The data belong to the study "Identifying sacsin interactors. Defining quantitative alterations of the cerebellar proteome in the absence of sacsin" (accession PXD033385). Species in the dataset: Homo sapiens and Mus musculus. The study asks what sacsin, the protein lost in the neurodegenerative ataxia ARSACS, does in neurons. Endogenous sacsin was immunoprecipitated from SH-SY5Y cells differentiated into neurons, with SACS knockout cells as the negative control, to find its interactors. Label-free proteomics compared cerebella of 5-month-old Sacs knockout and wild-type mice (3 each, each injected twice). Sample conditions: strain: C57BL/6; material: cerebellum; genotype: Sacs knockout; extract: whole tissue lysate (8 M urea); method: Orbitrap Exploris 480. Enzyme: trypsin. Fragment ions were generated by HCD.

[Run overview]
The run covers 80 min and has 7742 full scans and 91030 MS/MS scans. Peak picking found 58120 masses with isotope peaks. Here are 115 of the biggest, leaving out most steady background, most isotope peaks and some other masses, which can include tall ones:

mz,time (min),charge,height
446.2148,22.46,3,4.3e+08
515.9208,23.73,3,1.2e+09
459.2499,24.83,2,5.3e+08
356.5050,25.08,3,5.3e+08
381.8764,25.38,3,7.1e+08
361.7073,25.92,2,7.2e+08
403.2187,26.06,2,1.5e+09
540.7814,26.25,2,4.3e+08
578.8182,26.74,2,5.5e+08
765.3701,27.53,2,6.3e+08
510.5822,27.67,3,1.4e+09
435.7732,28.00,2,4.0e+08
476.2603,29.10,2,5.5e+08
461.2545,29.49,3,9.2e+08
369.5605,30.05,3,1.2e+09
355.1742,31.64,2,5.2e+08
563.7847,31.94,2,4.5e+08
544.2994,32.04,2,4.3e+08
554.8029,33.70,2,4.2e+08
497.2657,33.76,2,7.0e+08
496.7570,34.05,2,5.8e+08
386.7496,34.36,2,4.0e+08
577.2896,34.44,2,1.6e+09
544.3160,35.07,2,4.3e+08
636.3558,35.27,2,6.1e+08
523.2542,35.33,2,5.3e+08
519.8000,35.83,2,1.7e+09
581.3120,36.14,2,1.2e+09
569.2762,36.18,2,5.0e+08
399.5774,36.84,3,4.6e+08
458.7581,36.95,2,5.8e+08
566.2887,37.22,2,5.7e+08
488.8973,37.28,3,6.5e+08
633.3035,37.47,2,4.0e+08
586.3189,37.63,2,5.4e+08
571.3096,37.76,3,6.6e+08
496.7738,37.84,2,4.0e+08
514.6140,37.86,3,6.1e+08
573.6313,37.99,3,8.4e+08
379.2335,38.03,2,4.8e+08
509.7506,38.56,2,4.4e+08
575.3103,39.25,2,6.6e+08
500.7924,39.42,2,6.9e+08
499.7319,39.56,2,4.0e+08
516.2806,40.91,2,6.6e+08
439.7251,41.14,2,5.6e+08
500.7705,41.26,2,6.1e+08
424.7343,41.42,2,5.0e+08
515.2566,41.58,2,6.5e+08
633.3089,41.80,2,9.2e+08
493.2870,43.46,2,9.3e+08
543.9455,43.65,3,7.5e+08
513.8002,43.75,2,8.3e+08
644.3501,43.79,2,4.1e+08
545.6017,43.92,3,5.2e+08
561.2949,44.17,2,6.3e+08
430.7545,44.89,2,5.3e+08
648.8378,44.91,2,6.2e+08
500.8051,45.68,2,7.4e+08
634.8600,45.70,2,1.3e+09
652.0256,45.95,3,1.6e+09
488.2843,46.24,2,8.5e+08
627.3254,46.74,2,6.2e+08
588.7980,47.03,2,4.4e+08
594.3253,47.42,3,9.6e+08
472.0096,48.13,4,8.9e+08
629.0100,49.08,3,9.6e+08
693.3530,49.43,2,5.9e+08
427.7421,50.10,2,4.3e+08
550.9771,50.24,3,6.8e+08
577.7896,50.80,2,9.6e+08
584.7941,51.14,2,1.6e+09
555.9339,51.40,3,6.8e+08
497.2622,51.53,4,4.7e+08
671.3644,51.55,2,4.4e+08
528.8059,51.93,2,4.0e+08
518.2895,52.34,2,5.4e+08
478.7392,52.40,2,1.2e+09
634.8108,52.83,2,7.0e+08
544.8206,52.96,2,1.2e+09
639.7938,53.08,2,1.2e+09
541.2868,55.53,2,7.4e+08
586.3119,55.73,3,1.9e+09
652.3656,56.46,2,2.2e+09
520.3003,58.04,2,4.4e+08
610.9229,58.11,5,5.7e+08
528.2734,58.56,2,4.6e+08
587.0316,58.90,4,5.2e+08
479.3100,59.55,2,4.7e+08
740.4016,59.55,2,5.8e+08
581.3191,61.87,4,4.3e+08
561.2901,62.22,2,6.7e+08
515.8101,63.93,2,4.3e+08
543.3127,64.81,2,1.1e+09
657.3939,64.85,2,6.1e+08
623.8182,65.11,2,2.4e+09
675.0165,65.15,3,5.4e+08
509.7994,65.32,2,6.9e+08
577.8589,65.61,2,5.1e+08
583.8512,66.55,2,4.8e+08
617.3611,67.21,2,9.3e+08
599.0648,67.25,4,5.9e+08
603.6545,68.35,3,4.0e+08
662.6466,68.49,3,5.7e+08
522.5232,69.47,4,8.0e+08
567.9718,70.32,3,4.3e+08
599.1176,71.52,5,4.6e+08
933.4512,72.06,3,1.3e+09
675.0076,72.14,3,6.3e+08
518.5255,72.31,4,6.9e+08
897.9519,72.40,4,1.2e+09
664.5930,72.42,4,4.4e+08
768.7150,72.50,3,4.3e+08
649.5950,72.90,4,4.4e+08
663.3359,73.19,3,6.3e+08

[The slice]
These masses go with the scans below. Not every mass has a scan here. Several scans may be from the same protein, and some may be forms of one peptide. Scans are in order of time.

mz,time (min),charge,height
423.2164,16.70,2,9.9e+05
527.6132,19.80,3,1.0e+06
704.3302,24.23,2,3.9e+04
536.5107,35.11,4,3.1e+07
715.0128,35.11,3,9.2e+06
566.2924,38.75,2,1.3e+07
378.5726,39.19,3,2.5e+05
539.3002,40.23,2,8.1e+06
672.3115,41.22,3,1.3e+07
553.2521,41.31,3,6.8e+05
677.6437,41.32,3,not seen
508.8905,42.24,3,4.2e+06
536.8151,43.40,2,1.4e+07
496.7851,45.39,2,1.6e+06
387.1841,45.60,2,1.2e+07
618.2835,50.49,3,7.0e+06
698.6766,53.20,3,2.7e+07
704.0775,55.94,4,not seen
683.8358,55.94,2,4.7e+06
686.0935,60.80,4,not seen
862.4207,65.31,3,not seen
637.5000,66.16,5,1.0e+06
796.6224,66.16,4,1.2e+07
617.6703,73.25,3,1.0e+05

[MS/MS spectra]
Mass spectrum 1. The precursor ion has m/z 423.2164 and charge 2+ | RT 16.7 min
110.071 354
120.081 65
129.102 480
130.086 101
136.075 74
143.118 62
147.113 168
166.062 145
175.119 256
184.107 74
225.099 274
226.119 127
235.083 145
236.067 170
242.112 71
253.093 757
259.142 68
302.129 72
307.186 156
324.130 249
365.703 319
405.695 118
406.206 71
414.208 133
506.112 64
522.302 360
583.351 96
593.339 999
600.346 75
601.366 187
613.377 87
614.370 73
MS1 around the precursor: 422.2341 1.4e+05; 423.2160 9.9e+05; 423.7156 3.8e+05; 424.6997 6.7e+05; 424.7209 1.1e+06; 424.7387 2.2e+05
Leading candidate: DHAVFTR - 65%
Source protein: DnaJ homolog subfamily A member 1 (Dnaja1, P63037), if the peptide is right
Matched peaks: imm. H 110.071; imm. F 120.081; y1 175.119; a2 225.099; b2-H2O 235.083; b2 253.093; y2-NH3 259.142; b3 324.130; y6²⁺ 365.703; y3-NH3 406.206; parent-H2O²⁺ 414.208; y4 522.302; y5 593.339

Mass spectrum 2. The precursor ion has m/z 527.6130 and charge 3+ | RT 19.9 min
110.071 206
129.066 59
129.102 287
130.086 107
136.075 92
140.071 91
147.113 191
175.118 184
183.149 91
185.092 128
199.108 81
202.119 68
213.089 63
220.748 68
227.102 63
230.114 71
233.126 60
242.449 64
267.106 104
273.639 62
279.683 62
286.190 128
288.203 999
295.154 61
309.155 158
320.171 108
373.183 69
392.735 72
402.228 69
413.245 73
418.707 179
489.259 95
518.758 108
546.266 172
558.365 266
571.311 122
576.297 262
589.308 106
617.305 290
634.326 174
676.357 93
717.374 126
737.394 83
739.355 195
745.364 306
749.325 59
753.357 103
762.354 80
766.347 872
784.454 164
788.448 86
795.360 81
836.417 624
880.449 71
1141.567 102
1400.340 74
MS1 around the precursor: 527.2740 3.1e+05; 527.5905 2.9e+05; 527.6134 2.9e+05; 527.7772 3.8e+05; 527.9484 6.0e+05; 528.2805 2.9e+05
Leading candidate: QTPIENNPEPSVKK - 90%
Source protein: Ankyrin repeat and sterile alpha motif domain-containing protein 1B (Anks1b, Q8BIZ1)
Matched peaks: y1-H2O 129.102; y1-NH3 130.086; y1 147.113; a2 202.119; b2-NH3 213.089; b2 230.114; y5²⁺ 279.683; b3-H2O 309.155; y7²⁺ 392.735; y5 558.365; y12²⁺ 676.357; y7 784.454; y10 1141.567

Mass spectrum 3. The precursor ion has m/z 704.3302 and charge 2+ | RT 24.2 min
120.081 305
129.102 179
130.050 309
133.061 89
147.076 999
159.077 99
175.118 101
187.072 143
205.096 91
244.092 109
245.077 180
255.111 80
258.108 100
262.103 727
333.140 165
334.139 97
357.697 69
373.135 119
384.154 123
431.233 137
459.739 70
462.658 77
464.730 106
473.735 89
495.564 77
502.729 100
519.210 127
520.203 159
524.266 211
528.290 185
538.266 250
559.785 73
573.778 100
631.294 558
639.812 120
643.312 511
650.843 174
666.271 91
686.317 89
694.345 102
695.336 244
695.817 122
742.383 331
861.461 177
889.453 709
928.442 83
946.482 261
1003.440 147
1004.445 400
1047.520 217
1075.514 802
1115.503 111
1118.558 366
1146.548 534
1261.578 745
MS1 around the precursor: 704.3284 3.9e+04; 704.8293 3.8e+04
Leading candidate: RKQN(deam)DVFGEADQ - 75%; alternatively RKQ(deam)NDVFGEADQ - 15%
Too few site-determining ions to place the modification firmly.
Source protein: Rab GDP dissociation inhibitor alpha (Gdi1, P50396)
Matched peaks under the best match: imm. F 120.081; y1-NH3 130.050; y1 147.076; int. GE-CO 159.077; int. GE 187.072; int. FG 205.096; y2-H2O 244.092; y2-NH3 245.077; int. GEA 258.108; y2 262.103; y3 333.140; int. FGE 334.139; int. GEAD 373.135; b8-H2O²⁺ 464.730; b8²⁺ 473.735; y5 519.210; b4 528.290; b9²⁺ 538.266; b10²⁺ 573.778; b11²⁺ 631.294; b5 643.312; y6 666.271; parent-NH3²⁺ 695.817; b6 742.383; a7 861.461; b7 889.453; b8 946.482; a9 1047.520; b9 1075.514; a10 1118.558; b10 1146.548; b11 1261.578

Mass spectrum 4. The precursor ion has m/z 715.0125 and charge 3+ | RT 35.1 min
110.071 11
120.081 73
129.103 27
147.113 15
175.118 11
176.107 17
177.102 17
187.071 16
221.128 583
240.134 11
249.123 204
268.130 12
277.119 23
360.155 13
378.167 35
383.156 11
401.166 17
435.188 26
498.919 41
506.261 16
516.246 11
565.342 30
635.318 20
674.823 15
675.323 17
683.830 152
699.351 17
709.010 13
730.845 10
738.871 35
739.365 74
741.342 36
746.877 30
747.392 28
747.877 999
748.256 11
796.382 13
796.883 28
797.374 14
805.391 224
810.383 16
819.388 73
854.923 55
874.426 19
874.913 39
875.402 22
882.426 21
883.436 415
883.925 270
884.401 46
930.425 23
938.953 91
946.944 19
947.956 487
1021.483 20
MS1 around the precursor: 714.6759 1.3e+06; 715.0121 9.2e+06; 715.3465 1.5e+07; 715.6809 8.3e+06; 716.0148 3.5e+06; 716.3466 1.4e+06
Leading candidate: TFEGVDPQNTSMRDVYRK - 99%
Source protein: Rab GDP dissociation inhibitor alpha (Gdi1, P50396)
Matched peaks: imm. F 120.081; y1-H2O 129.103; y1 147.113; int. EG 187.071; a2 221.128; b2 249.123; int. FE 277.119; b3-H2O 360.155; b3 378.167; int. EGVD 401.166; b4 435.188; b5-H2O 516.246; y4 565.342; y10²⁺ 635.318; y11²⁺ 699.351; parent-H2O³⁺ 709.010; y12-H2O²⁺ 738.871; y12-NH3²⁺ 739.365; y12²⁺ 747.877; y13-H2O²⁺ 796.382; y13-NH3²⁺ 796.883; y13²⁺ 805.391; y14²⁺ 854.923; y15-H2O²⁺ 874.426; y15²⁺ 883.436; y16-H2O²⁺ 938.953; y16²⁺ 947.956; y17²⁺ 1021.483

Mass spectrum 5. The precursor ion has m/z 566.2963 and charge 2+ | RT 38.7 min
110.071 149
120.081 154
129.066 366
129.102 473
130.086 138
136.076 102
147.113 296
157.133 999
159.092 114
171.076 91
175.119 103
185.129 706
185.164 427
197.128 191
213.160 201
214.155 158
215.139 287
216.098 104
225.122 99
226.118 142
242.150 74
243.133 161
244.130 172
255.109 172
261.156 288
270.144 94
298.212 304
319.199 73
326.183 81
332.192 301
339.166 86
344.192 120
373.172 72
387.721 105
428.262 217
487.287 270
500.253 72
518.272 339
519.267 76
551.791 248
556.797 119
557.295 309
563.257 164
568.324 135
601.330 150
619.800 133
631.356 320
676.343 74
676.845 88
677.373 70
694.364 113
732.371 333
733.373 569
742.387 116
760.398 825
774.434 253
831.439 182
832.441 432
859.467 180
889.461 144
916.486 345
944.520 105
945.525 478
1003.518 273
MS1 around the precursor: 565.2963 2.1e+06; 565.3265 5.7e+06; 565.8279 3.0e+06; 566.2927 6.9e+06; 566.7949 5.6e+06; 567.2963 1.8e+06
Leading candidate: GASGVELWANK - 90%
Source protein: Inositol polyphosphate 1-phosphatase (Inpp1, P49442)
Matched peaks: b2 129.066; y1-H2O 129.102; y1-NH3 130.086; y1 147.113; imm. W 159.092; b3 216.098; y2-NH3 244.130; b4-H2O 255.109; y2 261.156; y3 332.192; int. SGVE 373.172; int. ELWA 500.253; y4 518.272; y5 631.356; y6-H2O 742.387; y6 760.398; y7 859.467; y8 916.486; y9 1003.518
Probably co-isolated: AILVMNPATAK [z=2] - b2 185.129; b3 298.212; y3 319.199; y5 487.287; y6 601.330; y7 732.371; y8 831.439; y9 944.520

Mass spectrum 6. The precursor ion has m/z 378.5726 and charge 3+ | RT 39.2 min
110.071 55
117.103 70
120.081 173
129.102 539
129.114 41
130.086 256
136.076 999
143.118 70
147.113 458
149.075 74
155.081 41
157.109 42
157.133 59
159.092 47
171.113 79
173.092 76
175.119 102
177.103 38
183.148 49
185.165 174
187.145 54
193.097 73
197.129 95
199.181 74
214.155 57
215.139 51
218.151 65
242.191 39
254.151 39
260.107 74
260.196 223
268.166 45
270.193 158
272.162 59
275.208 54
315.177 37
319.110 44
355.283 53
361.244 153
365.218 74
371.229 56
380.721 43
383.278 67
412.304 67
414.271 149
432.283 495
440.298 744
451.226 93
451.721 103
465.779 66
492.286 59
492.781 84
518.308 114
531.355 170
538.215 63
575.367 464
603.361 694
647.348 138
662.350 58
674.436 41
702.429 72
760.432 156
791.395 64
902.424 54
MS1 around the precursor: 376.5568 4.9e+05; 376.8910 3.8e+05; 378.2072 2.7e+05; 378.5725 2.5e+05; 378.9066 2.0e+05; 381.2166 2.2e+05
Leading candidate: RLLGYVATLK - 99%
Source protein: Cold shock domain-containing protein E1 (Csde1, Q91W50)
Matched peaks: y1-H2O 129.102; a1 129.114; y1-NH3 130.086; imm. Y 136.076; int. LG-CO 143.118; y1 147.113; int. AT-H2O 155.081; int. LG 171.113; int. AT 173.092; int. TL-CO 187.145; int. TL-H2O 197.129; int. TL 215.139; int. VAT-H2O 254.151; y2 260.196; b2 270.193; int. VAT 272.162; a3 355.283; y3 361.244; b3 383.278; a4 412.304; y4-H2O 414.271; y4 432.283; b4 440.298; y5 531.355; a5 575.367; b5 603.361; a6 674.436; b6 702.429

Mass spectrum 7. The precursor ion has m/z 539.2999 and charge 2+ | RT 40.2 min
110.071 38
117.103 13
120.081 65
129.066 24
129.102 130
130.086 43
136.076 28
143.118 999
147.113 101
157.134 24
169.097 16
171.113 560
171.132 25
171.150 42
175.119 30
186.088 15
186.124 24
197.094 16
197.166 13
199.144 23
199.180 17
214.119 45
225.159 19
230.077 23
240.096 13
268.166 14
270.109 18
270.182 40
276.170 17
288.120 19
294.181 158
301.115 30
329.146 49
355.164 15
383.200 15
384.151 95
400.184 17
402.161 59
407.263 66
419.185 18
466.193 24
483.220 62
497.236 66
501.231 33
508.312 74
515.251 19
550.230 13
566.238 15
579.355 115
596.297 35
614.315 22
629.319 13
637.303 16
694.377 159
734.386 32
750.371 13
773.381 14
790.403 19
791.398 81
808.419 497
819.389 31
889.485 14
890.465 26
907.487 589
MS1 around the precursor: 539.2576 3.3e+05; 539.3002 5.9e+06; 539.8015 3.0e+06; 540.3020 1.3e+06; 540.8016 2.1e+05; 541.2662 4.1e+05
Leading candidate: AVVNDATIFK - 99%
Source protein: Cullin-5 (Cul5, Q9D5V5)
Matched peaks: imm. F 120.081; y1-H2O 129.102; y1-NH3 130.086; a2 143.118; y1 147.113; b2 171.113; int. VV-CO 171.150; int. VN-CO 186.124; int. VV 199.144; int. VN 214.119; int. ND 230.077; int. DAT-H2O 270.109; b3 270.182; y2-H2O 276.170; int. DAT 288.120; y2 294.181; int. NDA 301.115; int. VND 329.146; int. VNDA 400.184; int. NDAT 402.161; y3 407.263; y4 508.312; y5 579.355; y6 694.377; y7-H2O 790.403; y7-NH3 791.398; y7 808.419; y8-NH3 890.465; y8 907.487

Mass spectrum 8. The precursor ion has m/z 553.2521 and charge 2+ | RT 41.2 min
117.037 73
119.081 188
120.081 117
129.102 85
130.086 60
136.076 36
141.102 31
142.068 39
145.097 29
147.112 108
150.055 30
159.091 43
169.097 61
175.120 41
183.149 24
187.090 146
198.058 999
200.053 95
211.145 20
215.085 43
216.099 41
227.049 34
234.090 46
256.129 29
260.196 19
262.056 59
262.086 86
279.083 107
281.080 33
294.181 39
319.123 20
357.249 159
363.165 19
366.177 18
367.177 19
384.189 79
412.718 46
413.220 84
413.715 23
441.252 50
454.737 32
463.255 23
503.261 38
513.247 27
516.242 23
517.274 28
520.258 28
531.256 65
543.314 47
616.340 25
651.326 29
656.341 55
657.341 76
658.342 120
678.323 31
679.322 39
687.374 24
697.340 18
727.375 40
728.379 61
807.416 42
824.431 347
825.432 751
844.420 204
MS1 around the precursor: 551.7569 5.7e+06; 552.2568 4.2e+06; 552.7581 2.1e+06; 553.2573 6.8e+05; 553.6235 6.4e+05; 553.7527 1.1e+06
Leading candidate: TC(cam)WDADPLK - 99%
Source protein: Mast/stem cell growth factor receptor Kit (Kit, P05532)
Matched peaks: y1-H2O 129.102; y1-NH3 130.086; y1 147.112; imm. W 159.091; a2 234.090; y2 260.196; b2 262.086; y3 357.249; y7-H2O²⁺ 413.715; y5 543.314; y6 658.342; y7 844.420
Probably co-isolated: MM(ox)PASQFFK [z=2] - b2 279.083; y2 294.181; y3 441.252; y5 656.341; y6 727.375; y7 824.431

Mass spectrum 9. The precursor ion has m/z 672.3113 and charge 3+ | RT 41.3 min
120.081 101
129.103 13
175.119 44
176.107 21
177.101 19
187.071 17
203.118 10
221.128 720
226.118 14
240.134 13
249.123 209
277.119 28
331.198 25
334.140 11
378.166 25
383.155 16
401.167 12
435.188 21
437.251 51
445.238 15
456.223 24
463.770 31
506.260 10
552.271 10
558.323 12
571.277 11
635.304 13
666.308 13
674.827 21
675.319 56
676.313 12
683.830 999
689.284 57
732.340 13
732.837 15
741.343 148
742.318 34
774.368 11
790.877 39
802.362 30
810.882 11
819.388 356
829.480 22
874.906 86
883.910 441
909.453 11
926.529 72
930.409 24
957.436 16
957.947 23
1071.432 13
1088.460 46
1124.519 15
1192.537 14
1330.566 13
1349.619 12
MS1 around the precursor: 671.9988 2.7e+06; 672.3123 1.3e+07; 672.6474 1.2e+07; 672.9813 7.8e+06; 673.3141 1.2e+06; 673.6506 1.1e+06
Relative to scan 4, this peptide measures about 128.10 Da lighter. The peaks in common include scan 4's b2, b3 and b4. Shifted by that mass, divided by the ion's charge: scan 4's y10²⁺ to 571.277 (y9²⁺ here), y11²⁺ to 635.304 (y10²⁺ here), y12²⁺ to 683.830 (y11²⁺ here), y13²⁺ to 741.343 (y12²⁺ here), y14²⁺ to 790.877 (y13²⁺ here).
Leading candidate: TFEGVDPQNTSMRDVYR - 99%
Source protein: Rab GDP dissociation inhibitor alpha (Gdi1, P50396)
Matched peaks: imm. F 120.081; y1 175.119; int. EG 187.071; a2 221.128; int. PQ 226.118; b2 249.123; int. FE 277.119; int. FEG 334.140; b3 378.166; int. EGVD 401.167; b4 435.188; y3 437.251; y9²⁺ 571.277; y10²⁺ 635.304; parent-H2O³⁺ 666.308; y11-H2O²⁺ 674.827; y11-NH3²⁺ 675.319; y11²⁺ 683.830; b13²⁺ 732.340; y12-NH3²⁺ 732.837; y12²⁺ 741.343; y13²⁺ 790.877; y14-NH3²⁺ 810.882; y14²⁺ 819.388; y15-H2O²⁺ 874.906; y15²⁺ 883.910; y16²⁺ 957.436; y9-NH3 1124.519; y11-NH3 1349.619

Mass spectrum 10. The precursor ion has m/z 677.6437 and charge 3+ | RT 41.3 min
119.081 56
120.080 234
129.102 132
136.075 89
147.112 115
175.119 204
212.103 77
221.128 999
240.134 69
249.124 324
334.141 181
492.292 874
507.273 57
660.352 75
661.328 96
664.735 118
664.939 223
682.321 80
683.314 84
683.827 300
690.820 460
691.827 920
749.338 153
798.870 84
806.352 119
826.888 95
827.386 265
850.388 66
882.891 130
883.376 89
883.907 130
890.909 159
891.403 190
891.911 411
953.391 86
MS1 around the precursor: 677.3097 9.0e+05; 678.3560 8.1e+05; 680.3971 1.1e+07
Compared with scan 9, this peptide measures about 16.00 Da heavier. The peaks in common include scan 9's b2 and y1. Shifted by that mass, divided by the ion's charge: scan 9's y11²⁺ to 691.827, y12²⁺ to 749.338, y13²⁺ to 798.870, y14²⁺ to 827.386, y15²⁺ to 891.911.
Leading candidate: TFEGVDPQNTSM(ox)RDVYR - 90%
Source protein: Rab GDP dissociation inhibitor alpha (Gdi1, P50396)
Matched peaks: imm. F 120.080; imm. Y 136.075; y1 175.119; a2 221.128; b2 249.124; int. FEG 334.141; y11-NH3²⁺ 683.314; y11²⁺ 691.827; y12²⁺ 749.338; y13²⁺ 798.870; y14²⁺ 827.386; y15-H2O²⁺ 882.891; y15²⁺ 891.911

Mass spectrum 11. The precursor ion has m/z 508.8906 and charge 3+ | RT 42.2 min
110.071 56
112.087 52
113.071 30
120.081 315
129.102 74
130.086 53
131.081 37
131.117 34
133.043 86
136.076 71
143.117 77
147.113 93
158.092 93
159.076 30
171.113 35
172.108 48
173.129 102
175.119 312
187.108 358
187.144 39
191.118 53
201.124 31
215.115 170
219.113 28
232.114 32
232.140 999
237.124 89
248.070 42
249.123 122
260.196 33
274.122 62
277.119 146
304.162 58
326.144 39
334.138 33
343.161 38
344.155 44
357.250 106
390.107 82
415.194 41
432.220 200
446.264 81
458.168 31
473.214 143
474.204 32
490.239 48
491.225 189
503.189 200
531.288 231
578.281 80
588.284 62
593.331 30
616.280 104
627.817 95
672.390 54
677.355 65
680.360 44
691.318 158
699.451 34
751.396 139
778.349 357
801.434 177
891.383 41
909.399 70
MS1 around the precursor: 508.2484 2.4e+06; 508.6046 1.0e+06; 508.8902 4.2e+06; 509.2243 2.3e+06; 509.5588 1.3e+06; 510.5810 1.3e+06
Leading candidate: LC(cam)NDLMSC(cam)VQER - 99%
Source protein: Protein kinase C and casein kinase substrate in neurons protein 1 (Pacsin1, Q61644)
Matched peaks: imm. R-NH3 112.087; imm. C(cam) 133.043; y1-NH3 158.092; y1 175.119; b2 274.122; y2 304.162; int. NDL 343.161; int. C(cam)ND 390.107; y3-NH3 415.194; y3 432.220; int. NDLM 474.204; b4 503.189; y4 531.288; a5 588.284; b5 616.280; y5 691.318; y6 778.349; y7-H2O 891.383; y7 909.399

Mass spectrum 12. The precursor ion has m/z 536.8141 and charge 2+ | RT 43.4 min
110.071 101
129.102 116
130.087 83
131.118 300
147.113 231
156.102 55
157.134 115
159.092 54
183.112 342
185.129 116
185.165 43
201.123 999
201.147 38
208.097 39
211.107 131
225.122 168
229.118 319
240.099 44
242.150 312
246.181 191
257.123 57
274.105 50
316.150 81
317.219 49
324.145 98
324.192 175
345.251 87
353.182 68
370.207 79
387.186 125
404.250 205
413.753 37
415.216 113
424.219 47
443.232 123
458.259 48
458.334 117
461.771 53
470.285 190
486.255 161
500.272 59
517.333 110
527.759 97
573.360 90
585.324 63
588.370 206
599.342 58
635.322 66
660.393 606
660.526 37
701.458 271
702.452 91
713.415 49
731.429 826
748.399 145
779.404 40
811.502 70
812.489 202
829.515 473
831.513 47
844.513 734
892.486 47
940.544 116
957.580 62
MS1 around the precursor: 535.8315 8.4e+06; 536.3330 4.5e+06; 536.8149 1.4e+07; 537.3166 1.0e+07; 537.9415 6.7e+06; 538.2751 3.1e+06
Leading candidate: EVLASDLVVK - 99%
Source protein: NAD(P) transhydrogenase, mitochondrial (Nnt, Q61941)
Matched peaks: y1-H2O 129.102; y1-NH3 130.087; y1 147.113; int. LA-CO 157.134; int. LA 185.129; a2 201.123; b2-H2O 211.107; b2 229.118; y2 246.181; int. ASD 274.105; int. SDL 316.150; b3-H2O 324.192; y3 345.251; int. LASD 387.186; y8-H2O²⁺ 413.753; int. SDLV 415.216; y4 458.334; b5 500.272; y5 573.360; y6 660.393; y7-H2O 713.415; y7 731.429; y8 844.513
Probably co-isolated: IQQLAISGLK [z=2] - b2 242.150; y3 317.219; b3 370.207; y4 404.250; y5 517.333; y6 588.370; y7 701.458; y8 829.515

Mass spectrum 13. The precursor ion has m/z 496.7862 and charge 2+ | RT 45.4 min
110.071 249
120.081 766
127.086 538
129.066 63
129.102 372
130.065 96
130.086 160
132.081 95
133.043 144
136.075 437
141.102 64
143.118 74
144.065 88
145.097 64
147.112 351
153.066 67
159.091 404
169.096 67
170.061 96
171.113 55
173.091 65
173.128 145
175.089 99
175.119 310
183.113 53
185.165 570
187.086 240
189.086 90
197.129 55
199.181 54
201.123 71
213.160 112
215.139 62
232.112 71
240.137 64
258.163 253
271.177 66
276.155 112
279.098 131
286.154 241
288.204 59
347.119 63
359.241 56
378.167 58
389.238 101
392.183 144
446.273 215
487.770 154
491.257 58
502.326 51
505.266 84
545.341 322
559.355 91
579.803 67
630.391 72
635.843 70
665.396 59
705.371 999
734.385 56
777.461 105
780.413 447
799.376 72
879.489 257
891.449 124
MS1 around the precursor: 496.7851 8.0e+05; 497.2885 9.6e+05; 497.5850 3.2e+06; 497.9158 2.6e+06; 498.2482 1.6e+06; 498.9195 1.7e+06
Leading candidate: IVDYLLEK - 50%; alternatively LVDYILEK - 50%
Leucine and isoleucine cannot be told apart here.
Source protein: Unconventional myosin-X (Myo10, F8VQB6) (or a close relative)
Matched peaks under the best match: y1-H2O 129.102; y1-NH3 130.086; imm. Y 136.075; y1 147.112; a2 185.165; b2 213.160; y2 276.155; int. VDY 378.167; y3 389.238; int. DYL 392.183; b4 491.257; y4 502.326; int. DYLL 505.266; y5 665.396; y6 780.413; y7 879.489
Probably co-isolated: VWC(cam)VASLR [z=2] - y1 175.119; b2 286.154; y2 288.204; y4 446.273; y5 545.341; y6 705.371; y7 891.449

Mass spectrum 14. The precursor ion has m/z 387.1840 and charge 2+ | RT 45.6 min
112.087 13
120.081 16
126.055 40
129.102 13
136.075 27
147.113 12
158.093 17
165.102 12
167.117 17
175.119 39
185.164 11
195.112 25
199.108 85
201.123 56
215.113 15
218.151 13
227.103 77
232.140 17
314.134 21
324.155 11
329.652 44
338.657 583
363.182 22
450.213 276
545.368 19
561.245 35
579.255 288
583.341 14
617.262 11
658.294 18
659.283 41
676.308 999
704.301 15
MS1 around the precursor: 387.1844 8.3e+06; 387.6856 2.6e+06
Leading candidate: PPESMGR - 99%
Source protein: Rab GDP dissociation inhibitor alpha (Gdi1, P50396) (or a close relative)
Matched peaks: imm. R-NH3 112.087; y1-NH3 158.093; a2 167.117; y1 175.119; b2 195.112; int. PE-CO 199.108; y2-NH3 215.113; int. PE 227.103; y2 232.140; int. PES 314.134; b3 324.155; y6-H2O²⁺ 329.652; y6²⁺ 338.657; y3 363.182; y4 450.213; y5-H2O 561.245; y5 579.255; y6-H2O 658.294; y6-NH3 659.283; y6 676.308

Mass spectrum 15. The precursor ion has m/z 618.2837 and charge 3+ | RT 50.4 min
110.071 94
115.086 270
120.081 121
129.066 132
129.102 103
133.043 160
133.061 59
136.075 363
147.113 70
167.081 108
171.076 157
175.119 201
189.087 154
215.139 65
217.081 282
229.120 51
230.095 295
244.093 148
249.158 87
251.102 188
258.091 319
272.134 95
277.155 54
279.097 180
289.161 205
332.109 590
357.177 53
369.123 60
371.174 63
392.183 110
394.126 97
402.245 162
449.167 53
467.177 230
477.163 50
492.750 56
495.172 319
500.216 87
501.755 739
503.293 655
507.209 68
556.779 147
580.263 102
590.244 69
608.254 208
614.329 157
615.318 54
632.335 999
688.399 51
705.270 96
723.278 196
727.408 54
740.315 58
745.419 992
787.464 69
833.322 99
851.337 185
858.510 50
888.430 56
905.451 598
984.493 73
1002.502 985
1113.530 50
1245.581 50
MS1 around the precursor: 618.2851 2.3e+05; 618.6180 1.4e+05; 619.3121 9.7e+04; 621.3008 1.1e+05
Leading candidate: TDDYLDQPC(cam)LETINR - 99%
Source protein: Rab GDP dissociation inhibitor alpha (Gdi1, P50396)
Matched peaks: imm. C(cam) 133.043; imm. Y 136.075; y1 175.119; a2 189.087; int. TI 215.139; b2 217.081; int. LD 229.120; int. PC(cam)-CO 230.095; int. DQ 244.093; int. YL-CO 249.158; int. DY-CO 251.102; int. PC(cam) 258.091; y2-NH3 272.134; int. YL 277.155; int. DY 279.097; y2 289.161; b3 332.109; int. LDQ 357.177; int. PC(cam)L 371.174; int. DYL 392.183; int. DDY 394.126; y3 402.245; a4 467.177; b4-H2O 477.163; y8-H2O²⁺ 492.750; b4 495.172; int. PC(cam)LE 500.216; y8²⁺ 501.755; y4 503.293; int. DDYL 507.209; y9-H2O²⁺ 556.779; a5 580.263; b5-H2O 590.244; b5 608.254; y5-H2O 614.329; y5 632.335; b6-H2O 705.270; b6 723.278; y6-H2O 727.408; y6 745.419; b7 851.337; y7-NH3 888.430; y7 905.451; y8-H2O 984.493; y8 1002.502; y9-NH3 1113.530; y10 1245.581

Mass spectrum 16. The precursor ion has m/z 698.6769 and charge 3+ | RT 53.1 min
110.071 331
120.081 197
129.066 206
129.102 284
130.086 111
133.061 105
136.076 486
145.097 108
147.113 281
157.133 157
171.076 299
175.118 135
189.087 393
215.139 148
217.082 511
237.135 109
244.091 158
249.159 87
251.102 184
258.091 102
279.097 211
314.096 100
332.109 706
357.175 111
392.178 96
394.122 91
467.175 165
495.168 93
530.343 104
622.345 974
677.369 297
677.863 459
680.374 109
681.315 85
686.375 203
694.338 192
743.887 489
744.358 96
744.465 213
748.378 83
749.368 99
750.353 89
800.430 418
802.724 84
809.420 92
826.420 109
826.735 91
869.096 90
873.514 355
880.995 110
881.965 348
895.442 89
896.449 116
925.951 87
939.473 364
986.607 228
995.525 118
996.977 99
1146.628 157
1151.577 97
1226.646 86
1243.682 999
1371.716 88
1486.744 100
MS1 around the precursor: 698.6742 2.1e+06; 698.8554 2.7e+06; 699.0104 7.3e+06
Relative to scan 15, the neutral mass is about 241.18 Da heavier. Recurring here: scan 15's b2, b3 and b4. Shifted by that mass: scan 15's y2 to 530.343 (y4 here), y4 to 744.465 (y6 here), y5 to 873.514 (y7 here), y6 to 986.607 (y8 here), y7 to 1146.628 (y9 here).
Leading candidate: TDDYLDQPC(cam)LETINRIK - 99%
Source protein: Rab GDP dissociation inhibitor alpha (Gdi1, P50396)
Matched peaks: y1-H2O 129.102; y1-NH3 130.086; imm. Y 136.076; y1 147.113; a2 189.087; int. TI 215.139; b2 217.082; int. DQ 244.091; int. DY-CO 251.102; int. PC(cam) 258.091; int. DY 279.097; b3-H2O 314.096; b3 332.109; int. LDQ 357.175; int. DDY 394.122; a4 467.175; b4 495.168; y4 530.343; y10²⁺ 622.345; y11-H2O²⁺ 677.369; y11-NH3²⁺ 677.863; y11²⁺ 686.375; y12²⁺ 743.887; y6 744.465; y13²⁺ 800.430; y7 873.514; y14²⁺ 881.965; y15²⁺ 939.473; y8 986.607; y16²⁺ 996.977; y9 1146.628; y10-NH3 1226.646; y10 1243.682

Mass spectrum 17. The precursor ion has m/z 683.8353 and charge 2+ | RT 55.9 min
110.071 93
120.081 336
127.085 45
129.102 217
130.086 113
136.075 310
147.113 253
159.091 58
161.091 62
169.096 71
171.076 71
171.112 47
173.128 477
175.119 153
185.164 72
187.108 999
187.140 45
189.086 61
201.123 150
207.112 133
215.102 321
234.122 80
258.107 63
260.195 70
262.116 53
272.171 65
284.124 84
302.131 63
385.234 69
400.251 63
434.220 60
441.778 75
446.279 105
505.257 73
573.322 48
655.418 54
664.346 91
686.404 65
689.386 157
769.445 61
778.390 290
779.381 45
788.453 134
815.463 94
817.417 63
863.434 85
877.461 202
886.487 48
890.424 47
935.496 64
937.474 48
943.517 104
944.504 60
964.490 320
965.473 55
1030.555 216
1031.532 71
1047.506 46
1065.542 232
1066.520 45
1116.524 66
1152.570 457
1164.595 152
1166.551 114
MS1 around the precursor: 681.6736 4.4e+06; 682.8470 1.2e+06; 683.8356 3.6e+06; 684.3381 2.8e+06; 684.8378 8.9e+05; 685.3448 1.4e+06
Leading candidate: DVSTSVNSMWLK - 99%
Source protein: Mast/stem cell growth factor receptor Kit (Kit, P05532)
Matched peaks: y1-H2O 129.102; y1-NH3 130.086; y1 147.113; imm. W 159.091; int. ST-CO 161.091; int. ST-H2O 171.076; a2 187.108; int. ST 189.086; b2 215.102; y2 260.195; b3-H2O 284.124; b3 302.131; y3 446.279; y5 664.346; y6 778.390; y7 877.461; y8 964.490; y9 1065.542; y10 1152.570

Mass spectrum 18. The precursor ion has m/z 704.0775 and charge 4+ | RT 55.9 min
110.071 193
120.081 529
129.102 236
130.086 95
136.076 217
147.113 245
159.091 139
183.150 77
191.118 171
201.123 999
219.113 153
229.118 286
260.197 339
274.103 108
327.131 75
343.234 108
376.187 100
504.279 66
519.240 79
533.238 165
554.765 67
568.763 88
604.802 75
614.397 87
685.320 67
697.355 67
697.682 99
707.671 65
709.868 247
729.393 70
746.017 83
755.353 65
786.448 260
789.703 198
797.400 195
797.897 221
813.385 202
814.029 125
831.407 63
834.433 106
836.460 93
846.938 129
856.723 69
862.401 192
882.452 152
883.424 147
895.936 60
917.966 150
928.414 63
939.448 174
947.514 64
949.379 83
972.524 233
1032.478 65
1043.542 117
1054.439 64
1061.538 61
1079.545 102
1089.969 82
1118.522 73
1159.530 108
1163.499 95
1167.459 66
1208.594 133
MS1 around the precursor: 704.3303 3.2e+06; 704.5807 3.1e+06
Leading candidate: DIFAMDDKSENEPIENEAARYDLK - 99%
Source protein: Succinate--CoA ligase [GDP-forming] subunit beta, mitochondrial (Suclg2, Q9Z2I8)
Matched peaks: imm. F 120.081; y1-H2O 129.102; y1-NH3 130.086; imm. Y 136.076; y1 147.113; int. FA-CO 191.118; a2 201.123; int. FA 219.113; b2 229.118; y2 260.197; b3 376.187; y10²⁺ 604.802; y18³⁺ 707.671; y12²⁺ 709.868; y19³⁺ 746.017; y20³⁺ 789.703; y21³⁺ 813.385; y14²⁺ 831.407; y7 836.460; y22³⁺ 862.401; y15²⁺ 895.936; y16²⁺ 939.448; y9-H2O 1061.538; y9 1079.545; y19²⁺ 1118.522; y10 1208.594
Probably co-isolated: DGTAAVHFEHAWGDGVAVLR [z=3] - b3 274.103; y6 614.397; y8 786.448; b9 928.414; y9 972.524

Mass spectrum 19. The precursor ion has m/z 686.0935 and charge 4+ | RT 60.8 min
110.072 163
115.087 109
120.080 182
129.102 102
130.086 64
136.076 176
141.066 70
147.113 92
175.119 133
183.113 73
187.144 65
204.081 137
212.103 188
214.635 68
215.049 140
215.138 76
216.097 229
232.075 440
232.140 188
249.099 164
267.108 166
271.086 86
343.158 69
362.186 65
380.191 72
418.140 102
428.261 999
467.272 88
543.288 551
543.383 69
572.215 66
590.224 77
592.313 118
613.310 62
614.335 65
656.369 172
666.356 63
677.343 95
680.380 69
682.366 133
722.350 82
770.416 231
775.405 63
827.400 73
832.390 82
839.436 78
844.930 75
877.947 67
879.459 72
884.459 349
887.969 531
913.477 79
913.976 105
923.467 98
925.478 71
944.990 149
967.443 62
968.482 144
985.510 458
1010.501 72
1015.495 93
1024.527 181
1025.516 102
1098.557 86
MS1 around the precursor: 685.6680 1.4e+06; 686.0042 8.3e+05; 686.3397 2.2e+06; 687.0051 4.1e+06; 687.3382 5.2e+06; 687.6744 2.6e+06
Leading candidate: Q(deam)HILNDMNPSNLHLFISAYNSRR - 90%
Source protein: Protein NDRG1 (Ndrg1, Q62433)
Matched peaks: imm. H 110.072; imm. F 120.080; imm. Y 136.076; y1 175.119; b2-H2O 249.099; b2 267.108; int. LND 343.158; b3-H2O 362.186; b3 380.191; y15³⁺ 592.313; y5-H2O 677.343; y11²⁺ 682.366; b6 722.350; y14²⁺ 839.436; y15-NH3²⁺ 879.459; y15²⁺ 887.969; b16²⁺ 944.990; b8 967.443; y17²⁺ 1010.501; b18-NH3²⁺ 1015.495

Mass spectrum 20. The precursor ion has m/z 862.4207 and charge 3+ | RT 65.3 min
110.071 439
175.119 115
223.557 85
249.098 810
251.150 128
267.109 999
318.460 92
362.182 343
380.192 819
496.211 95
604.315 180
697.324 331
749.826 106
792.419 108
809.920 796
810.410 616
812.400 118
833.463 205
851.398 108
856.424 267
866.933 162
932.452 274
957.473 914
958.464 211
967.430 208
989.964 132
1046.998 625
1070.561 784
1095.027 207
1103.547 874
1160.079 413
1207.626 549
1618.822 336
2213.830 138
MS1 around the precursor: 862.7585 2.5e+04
Relative to scan 19, the neutral mass is about 156.10 Da lighter. The peaks in common include that scan's b2, b3, b8 and y1. Moved by the same mass, divided by the ion's charge: scan 19's y11²⁺ to 604.315 (y10²⁺ here), y15²⁺ to 809.920 (y14²⁺ here), y17²⁺ to 932.452 (y16²⁺ here).
Leading candidate: Q(deam)HILNDMNPSNLHLFISAYNSR - 99%
Source protein: Protein NDRG1 (Ndrg1, Q62433)
Matched peaks: imm. H 110.071; y1 175.119; b2-H2O 249.098; int. HI 251.150; b2 267.109; b3-H2O 362.182; b3 380.192; y10²⁺ 604.315; y6 697.324; y14²⁺ 809.920; y7 810.410; parent-H2O³⁺ 856.424; y15²⁺ 866.933; y16²⁺ 932.452; y8 957.473; b8 967.430; y17²⁺ 989.964; y18²⁺ 1046.998; y9 1070.561; y19-NH3²⁺ 1095.027; y19²⁺ 1103.547; y20²⁺ 1160.079; y10 1207.626; y14 1618.822

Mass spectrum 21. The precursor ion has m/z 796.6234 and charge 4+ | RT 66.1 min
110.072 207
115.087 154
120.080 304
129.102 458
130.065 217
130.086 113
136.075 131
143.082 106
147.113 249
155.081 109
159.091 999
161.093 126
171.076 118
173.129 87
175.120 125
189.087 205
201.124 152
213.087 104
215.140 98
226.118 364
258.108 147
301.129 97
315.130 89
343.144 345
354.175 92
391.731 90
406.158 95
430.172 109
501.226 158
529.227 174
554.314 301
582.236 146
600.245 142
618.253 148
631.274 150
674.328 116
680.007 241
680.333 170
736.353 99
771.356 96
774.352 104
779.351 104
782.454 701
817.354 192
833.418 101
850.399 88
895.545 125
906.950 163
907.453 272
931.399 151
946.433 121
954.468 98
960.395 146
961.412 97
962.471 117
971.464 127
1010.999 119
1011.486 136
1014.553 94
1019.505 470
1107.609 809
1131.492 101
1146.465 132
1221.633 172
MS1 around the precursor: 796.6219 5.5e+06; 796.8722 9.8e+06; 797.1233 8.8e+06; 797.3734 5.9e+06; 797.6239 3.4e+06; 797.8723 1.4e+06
Leading candidate: STSGPGMPMNWPQFEEWNPDLPHTTAKK - 90%
Source protein: Protein kinase C and casein kinase substrate in neurons protein 1 (Pacsin1, Q61644)
Matched peaks: imm. H 110.072; imm. F 120.080; y1-H2O 129.102; y1-NH3 130.086; y1 147.113; int. GP 155.081; imm. W 159.091; a2 161.093; b2-H2O 171.076; b2 189.087; int. PD 213.087; int. PQ 226.118; b3-H2O 258.108; int. NW 301.129; b4-H2O 315.130; int. PMN 343.144; y7²⁺ 391.731; int. EWN 430.172; int. PMNW 529.227; y10²⁺ 554.314; b7-H2O 600.245; b7 618.253; int. PQFEE 631.274; y17³⁺ 680.007; y7 782.454; int. PQFEEW 817.354; y14²⁺ 833.418; y8 895.545; y15²⁺ 906.950; y15²⁺ iso1 907.453; b10 960.395; y16-NH3²⁺ 962.471; y17-NH3²⁺ 1010.999; y17²⁺ 1019.505; y10 1107.609; b11 1146.465

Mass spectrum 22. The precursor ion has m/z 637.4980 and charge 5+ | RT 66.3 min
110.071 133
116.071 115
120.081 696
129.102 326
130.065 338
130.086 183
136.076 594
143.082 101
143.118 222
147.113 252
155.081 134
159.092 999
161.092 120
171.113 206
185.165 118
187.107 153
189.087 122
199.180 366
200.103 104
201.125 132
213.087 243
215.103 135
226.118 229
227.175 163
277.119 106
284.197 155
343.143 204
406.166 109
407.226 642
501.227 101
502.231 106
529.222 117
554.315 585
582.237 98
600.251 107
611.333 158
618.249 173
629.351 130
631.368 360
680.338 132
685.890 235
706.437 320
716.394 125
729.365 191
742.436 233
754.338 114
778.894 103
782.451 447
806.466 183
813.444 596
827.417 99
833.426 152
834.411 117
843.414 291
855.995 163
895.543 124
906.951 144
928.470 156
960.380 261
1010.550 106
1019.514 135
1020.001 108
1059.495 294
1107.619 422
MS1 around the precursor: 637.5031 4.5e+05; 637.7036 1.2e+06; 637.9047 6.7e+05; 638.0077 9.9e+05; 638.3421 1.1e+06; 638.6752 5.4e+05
The same neutral mass as scan 21, in a different charge state and at about the same time. Recurring here: scan 21's y1, y7, y8, y10, y10²⁺, y14²⁺, y15²⁺ and y17²⁺.
Leading candidate: STSGPGMPMNWPQFEEWNPDLPHTTAKK - 90%
Source protein: Protein kinase C and casein kinase substrate in neurons protein 1 (Pacsin1, Q61644)
Matched peaks: imm. H 110.071; imm. F 120.081; y1-H2O 129.102; y1-NH3 130.086; y1 147.113; imm. W 159.092; a2 161.092; b2 189.087; int. PMN 343.143; int. PQFE 502.231; int. PMNW 529.222; y10²⁺ 554.315; b7-H2O 600.251; y11²⁺ 611.333; b7 618.249; int. PMNWPQ 754.338; y7 782.451; y14²⁺ 833.426; y8 895.543; y15²⁺ 906.951; b10 960.380; y9 1010.550; y17²⁺ 1019.514; y10 1107.619

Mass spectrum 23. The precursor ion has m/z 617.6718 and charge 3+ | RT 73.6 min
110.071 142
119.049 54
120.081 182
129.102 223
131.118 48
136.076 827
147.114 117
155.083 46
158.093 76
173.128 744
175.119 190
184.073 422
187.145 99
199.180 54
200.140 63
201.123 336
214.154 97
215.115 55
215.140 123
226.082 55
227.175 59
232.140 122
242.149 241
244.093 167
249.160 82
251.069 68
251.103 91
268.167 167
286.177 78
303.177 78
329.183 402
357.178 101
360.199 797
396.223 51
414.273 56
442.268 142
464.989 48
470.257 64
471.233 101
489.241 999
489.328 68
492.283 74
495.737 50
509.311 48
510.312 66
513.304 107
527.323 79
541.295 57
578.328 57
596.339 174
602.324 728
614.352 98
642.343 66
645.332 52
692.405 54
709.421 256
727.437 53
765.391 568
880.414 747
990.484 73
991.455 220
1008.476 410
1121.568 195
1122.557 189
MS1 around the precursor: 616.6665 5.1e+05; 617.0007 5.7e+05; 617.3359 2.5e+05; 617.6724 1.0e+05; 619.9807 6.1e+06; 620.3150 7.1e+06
Leading candidate: SLQIATLLQDYLEGAGR as its M+3 isotope - 99%
Source protein: Ankyrin repeat and sterile alpha motif domain-containing protein 1B (Anks1b, Q8BIZ1)
Matched peaks: imm. Y 136.076; y1-NH3 158.093; a2 173.128; y1 175.119; int. TL-CO 187.145; int. LL-CO 199.180; b2 201.123; int. LQ-CO 214.154; y2-NH3 215.115; int. TL 215.140; int. LL 227.175; y2 232.140; int. LQ 242.149; int. QD 244.093; int. IAT-H2O 268.167; int. IAT 286.177; y3 303.177; b3 329.183; int. LQD 357.178; y4 360.199; a4 414.273; b4 442.268; y5-H2O 471.233; y5 489.241; y9-H2O²⁺ 495.737; b5 513.304; b6-H2O 596.339; y6 602.324; b6 614.352; b7-H2O 709.421; b7 727.437; y7 765.391; y8 880.414; y9-NH3 991.455; y9 1008.476; y10 1121.568

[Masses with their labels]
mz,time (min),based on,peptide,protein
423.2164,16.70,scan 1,DHAVFTR (uncertain),"Dnaja1, if the peptide is right"
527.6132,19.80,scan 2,QTPIENNPEPSVKK,Anks1b
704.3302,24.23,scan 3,RKQN(deam)DVFGEADQ (site uncertain),Gdi1
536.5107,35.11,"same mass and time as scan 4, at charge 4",TFEGVDPQNTSMRDVYRK,Gdi1
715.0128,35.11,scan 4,TFEGVDPQNTSMRDVYRK,Gdi1
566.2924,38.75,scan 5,GASGVELWANK,Inpp1
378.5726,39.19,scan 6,RLLGYVATLK,Csde1
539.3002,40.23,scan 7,AVVNDATIFK,Cul5
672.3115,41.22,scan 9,TFEGVDPQNTSMRDVYR,Gdi1
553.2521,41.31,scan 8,TC(cam)WDADPLK,Kit
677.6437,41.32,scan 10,TFEGVDPQNTSM(ox)RDVYR,Gdi1
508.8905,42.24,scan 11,LC(cam)NDLMSC(cam)VQER,Pacsin1
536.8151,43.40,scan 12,EVLASDLVVK,Nnt
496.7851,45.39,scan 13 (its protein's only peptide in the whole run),IVDYLLEK (I or L uncertain),Myo10 (or a close relative) (rests on one peptide)
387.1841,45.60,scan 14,PPESMGR,Gdi1 (or a close relative)
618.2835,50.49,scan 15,TDDYLDQPC(cam)LETINR,Gdi1
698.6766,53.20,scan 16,TDDYLDQPC(cam)LETINRIK,Gdi1
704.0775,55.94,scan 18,DIFAMDDKSENEPIENEAARYDLK,Suclg2
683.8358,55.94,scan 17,DVSTSVNSMWLK,Kit
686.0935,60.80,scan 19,Q(deam)HILNDMNPSNLHLFISAYNSRR,Ndrg1
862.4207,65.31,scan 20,Q(deam)HILNDMNPSNLHLFISAYNSR,Ndrg1
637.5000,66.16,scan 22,STSGPGMPMNWPQFEEWNPDLPHTTAKK,Pacsin1
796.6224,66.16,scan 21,STSGPGMPMNWPQFEEWNPDLPHTTAKK,Pacsin1
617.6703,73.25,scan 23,SLQIATLLQDYLEGAGR as its M+3 isotope,Anks1b

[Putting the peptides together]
- Scans 2 and 23: 2 peptides of Ankyrin repeat and sterile alpha motif domain-containing protein 1B (Anks1b, Q8BIZ1). These scans cover residues 274-290 and 650-663 of its 1259 residues.
- Scans 3, 4, 9, 10, 14, 15 and 16: 6 peptides of Rab GDP dissociation inhibitor alpha (Gdi1, P50396). These scans cover residues 62-68, 157-174, 194-210 and 436-447 of its 447 residues. 1 of the peptides could also come from a close relative.
- Scans 8 and 17: 2 peptides of Mast/stem cell growth factor receptor Kit (Kit, P05532). These scans cover residues 238-249 and 907-915 of its 979 residues.
- Scans 11, 21 and 22: 2 peptides of Protein kinase C and casein kinase substrate in neurons protein 1 (Pacsin1, Q61644). These scans cover residues 35-46 and 286-313 of its 441 residues.
- Scans 19 and 20: 2 peptides of Protein NDRG1 (Ndrg1, Q62433). These scans cover residues 213-235 of its 394 residues.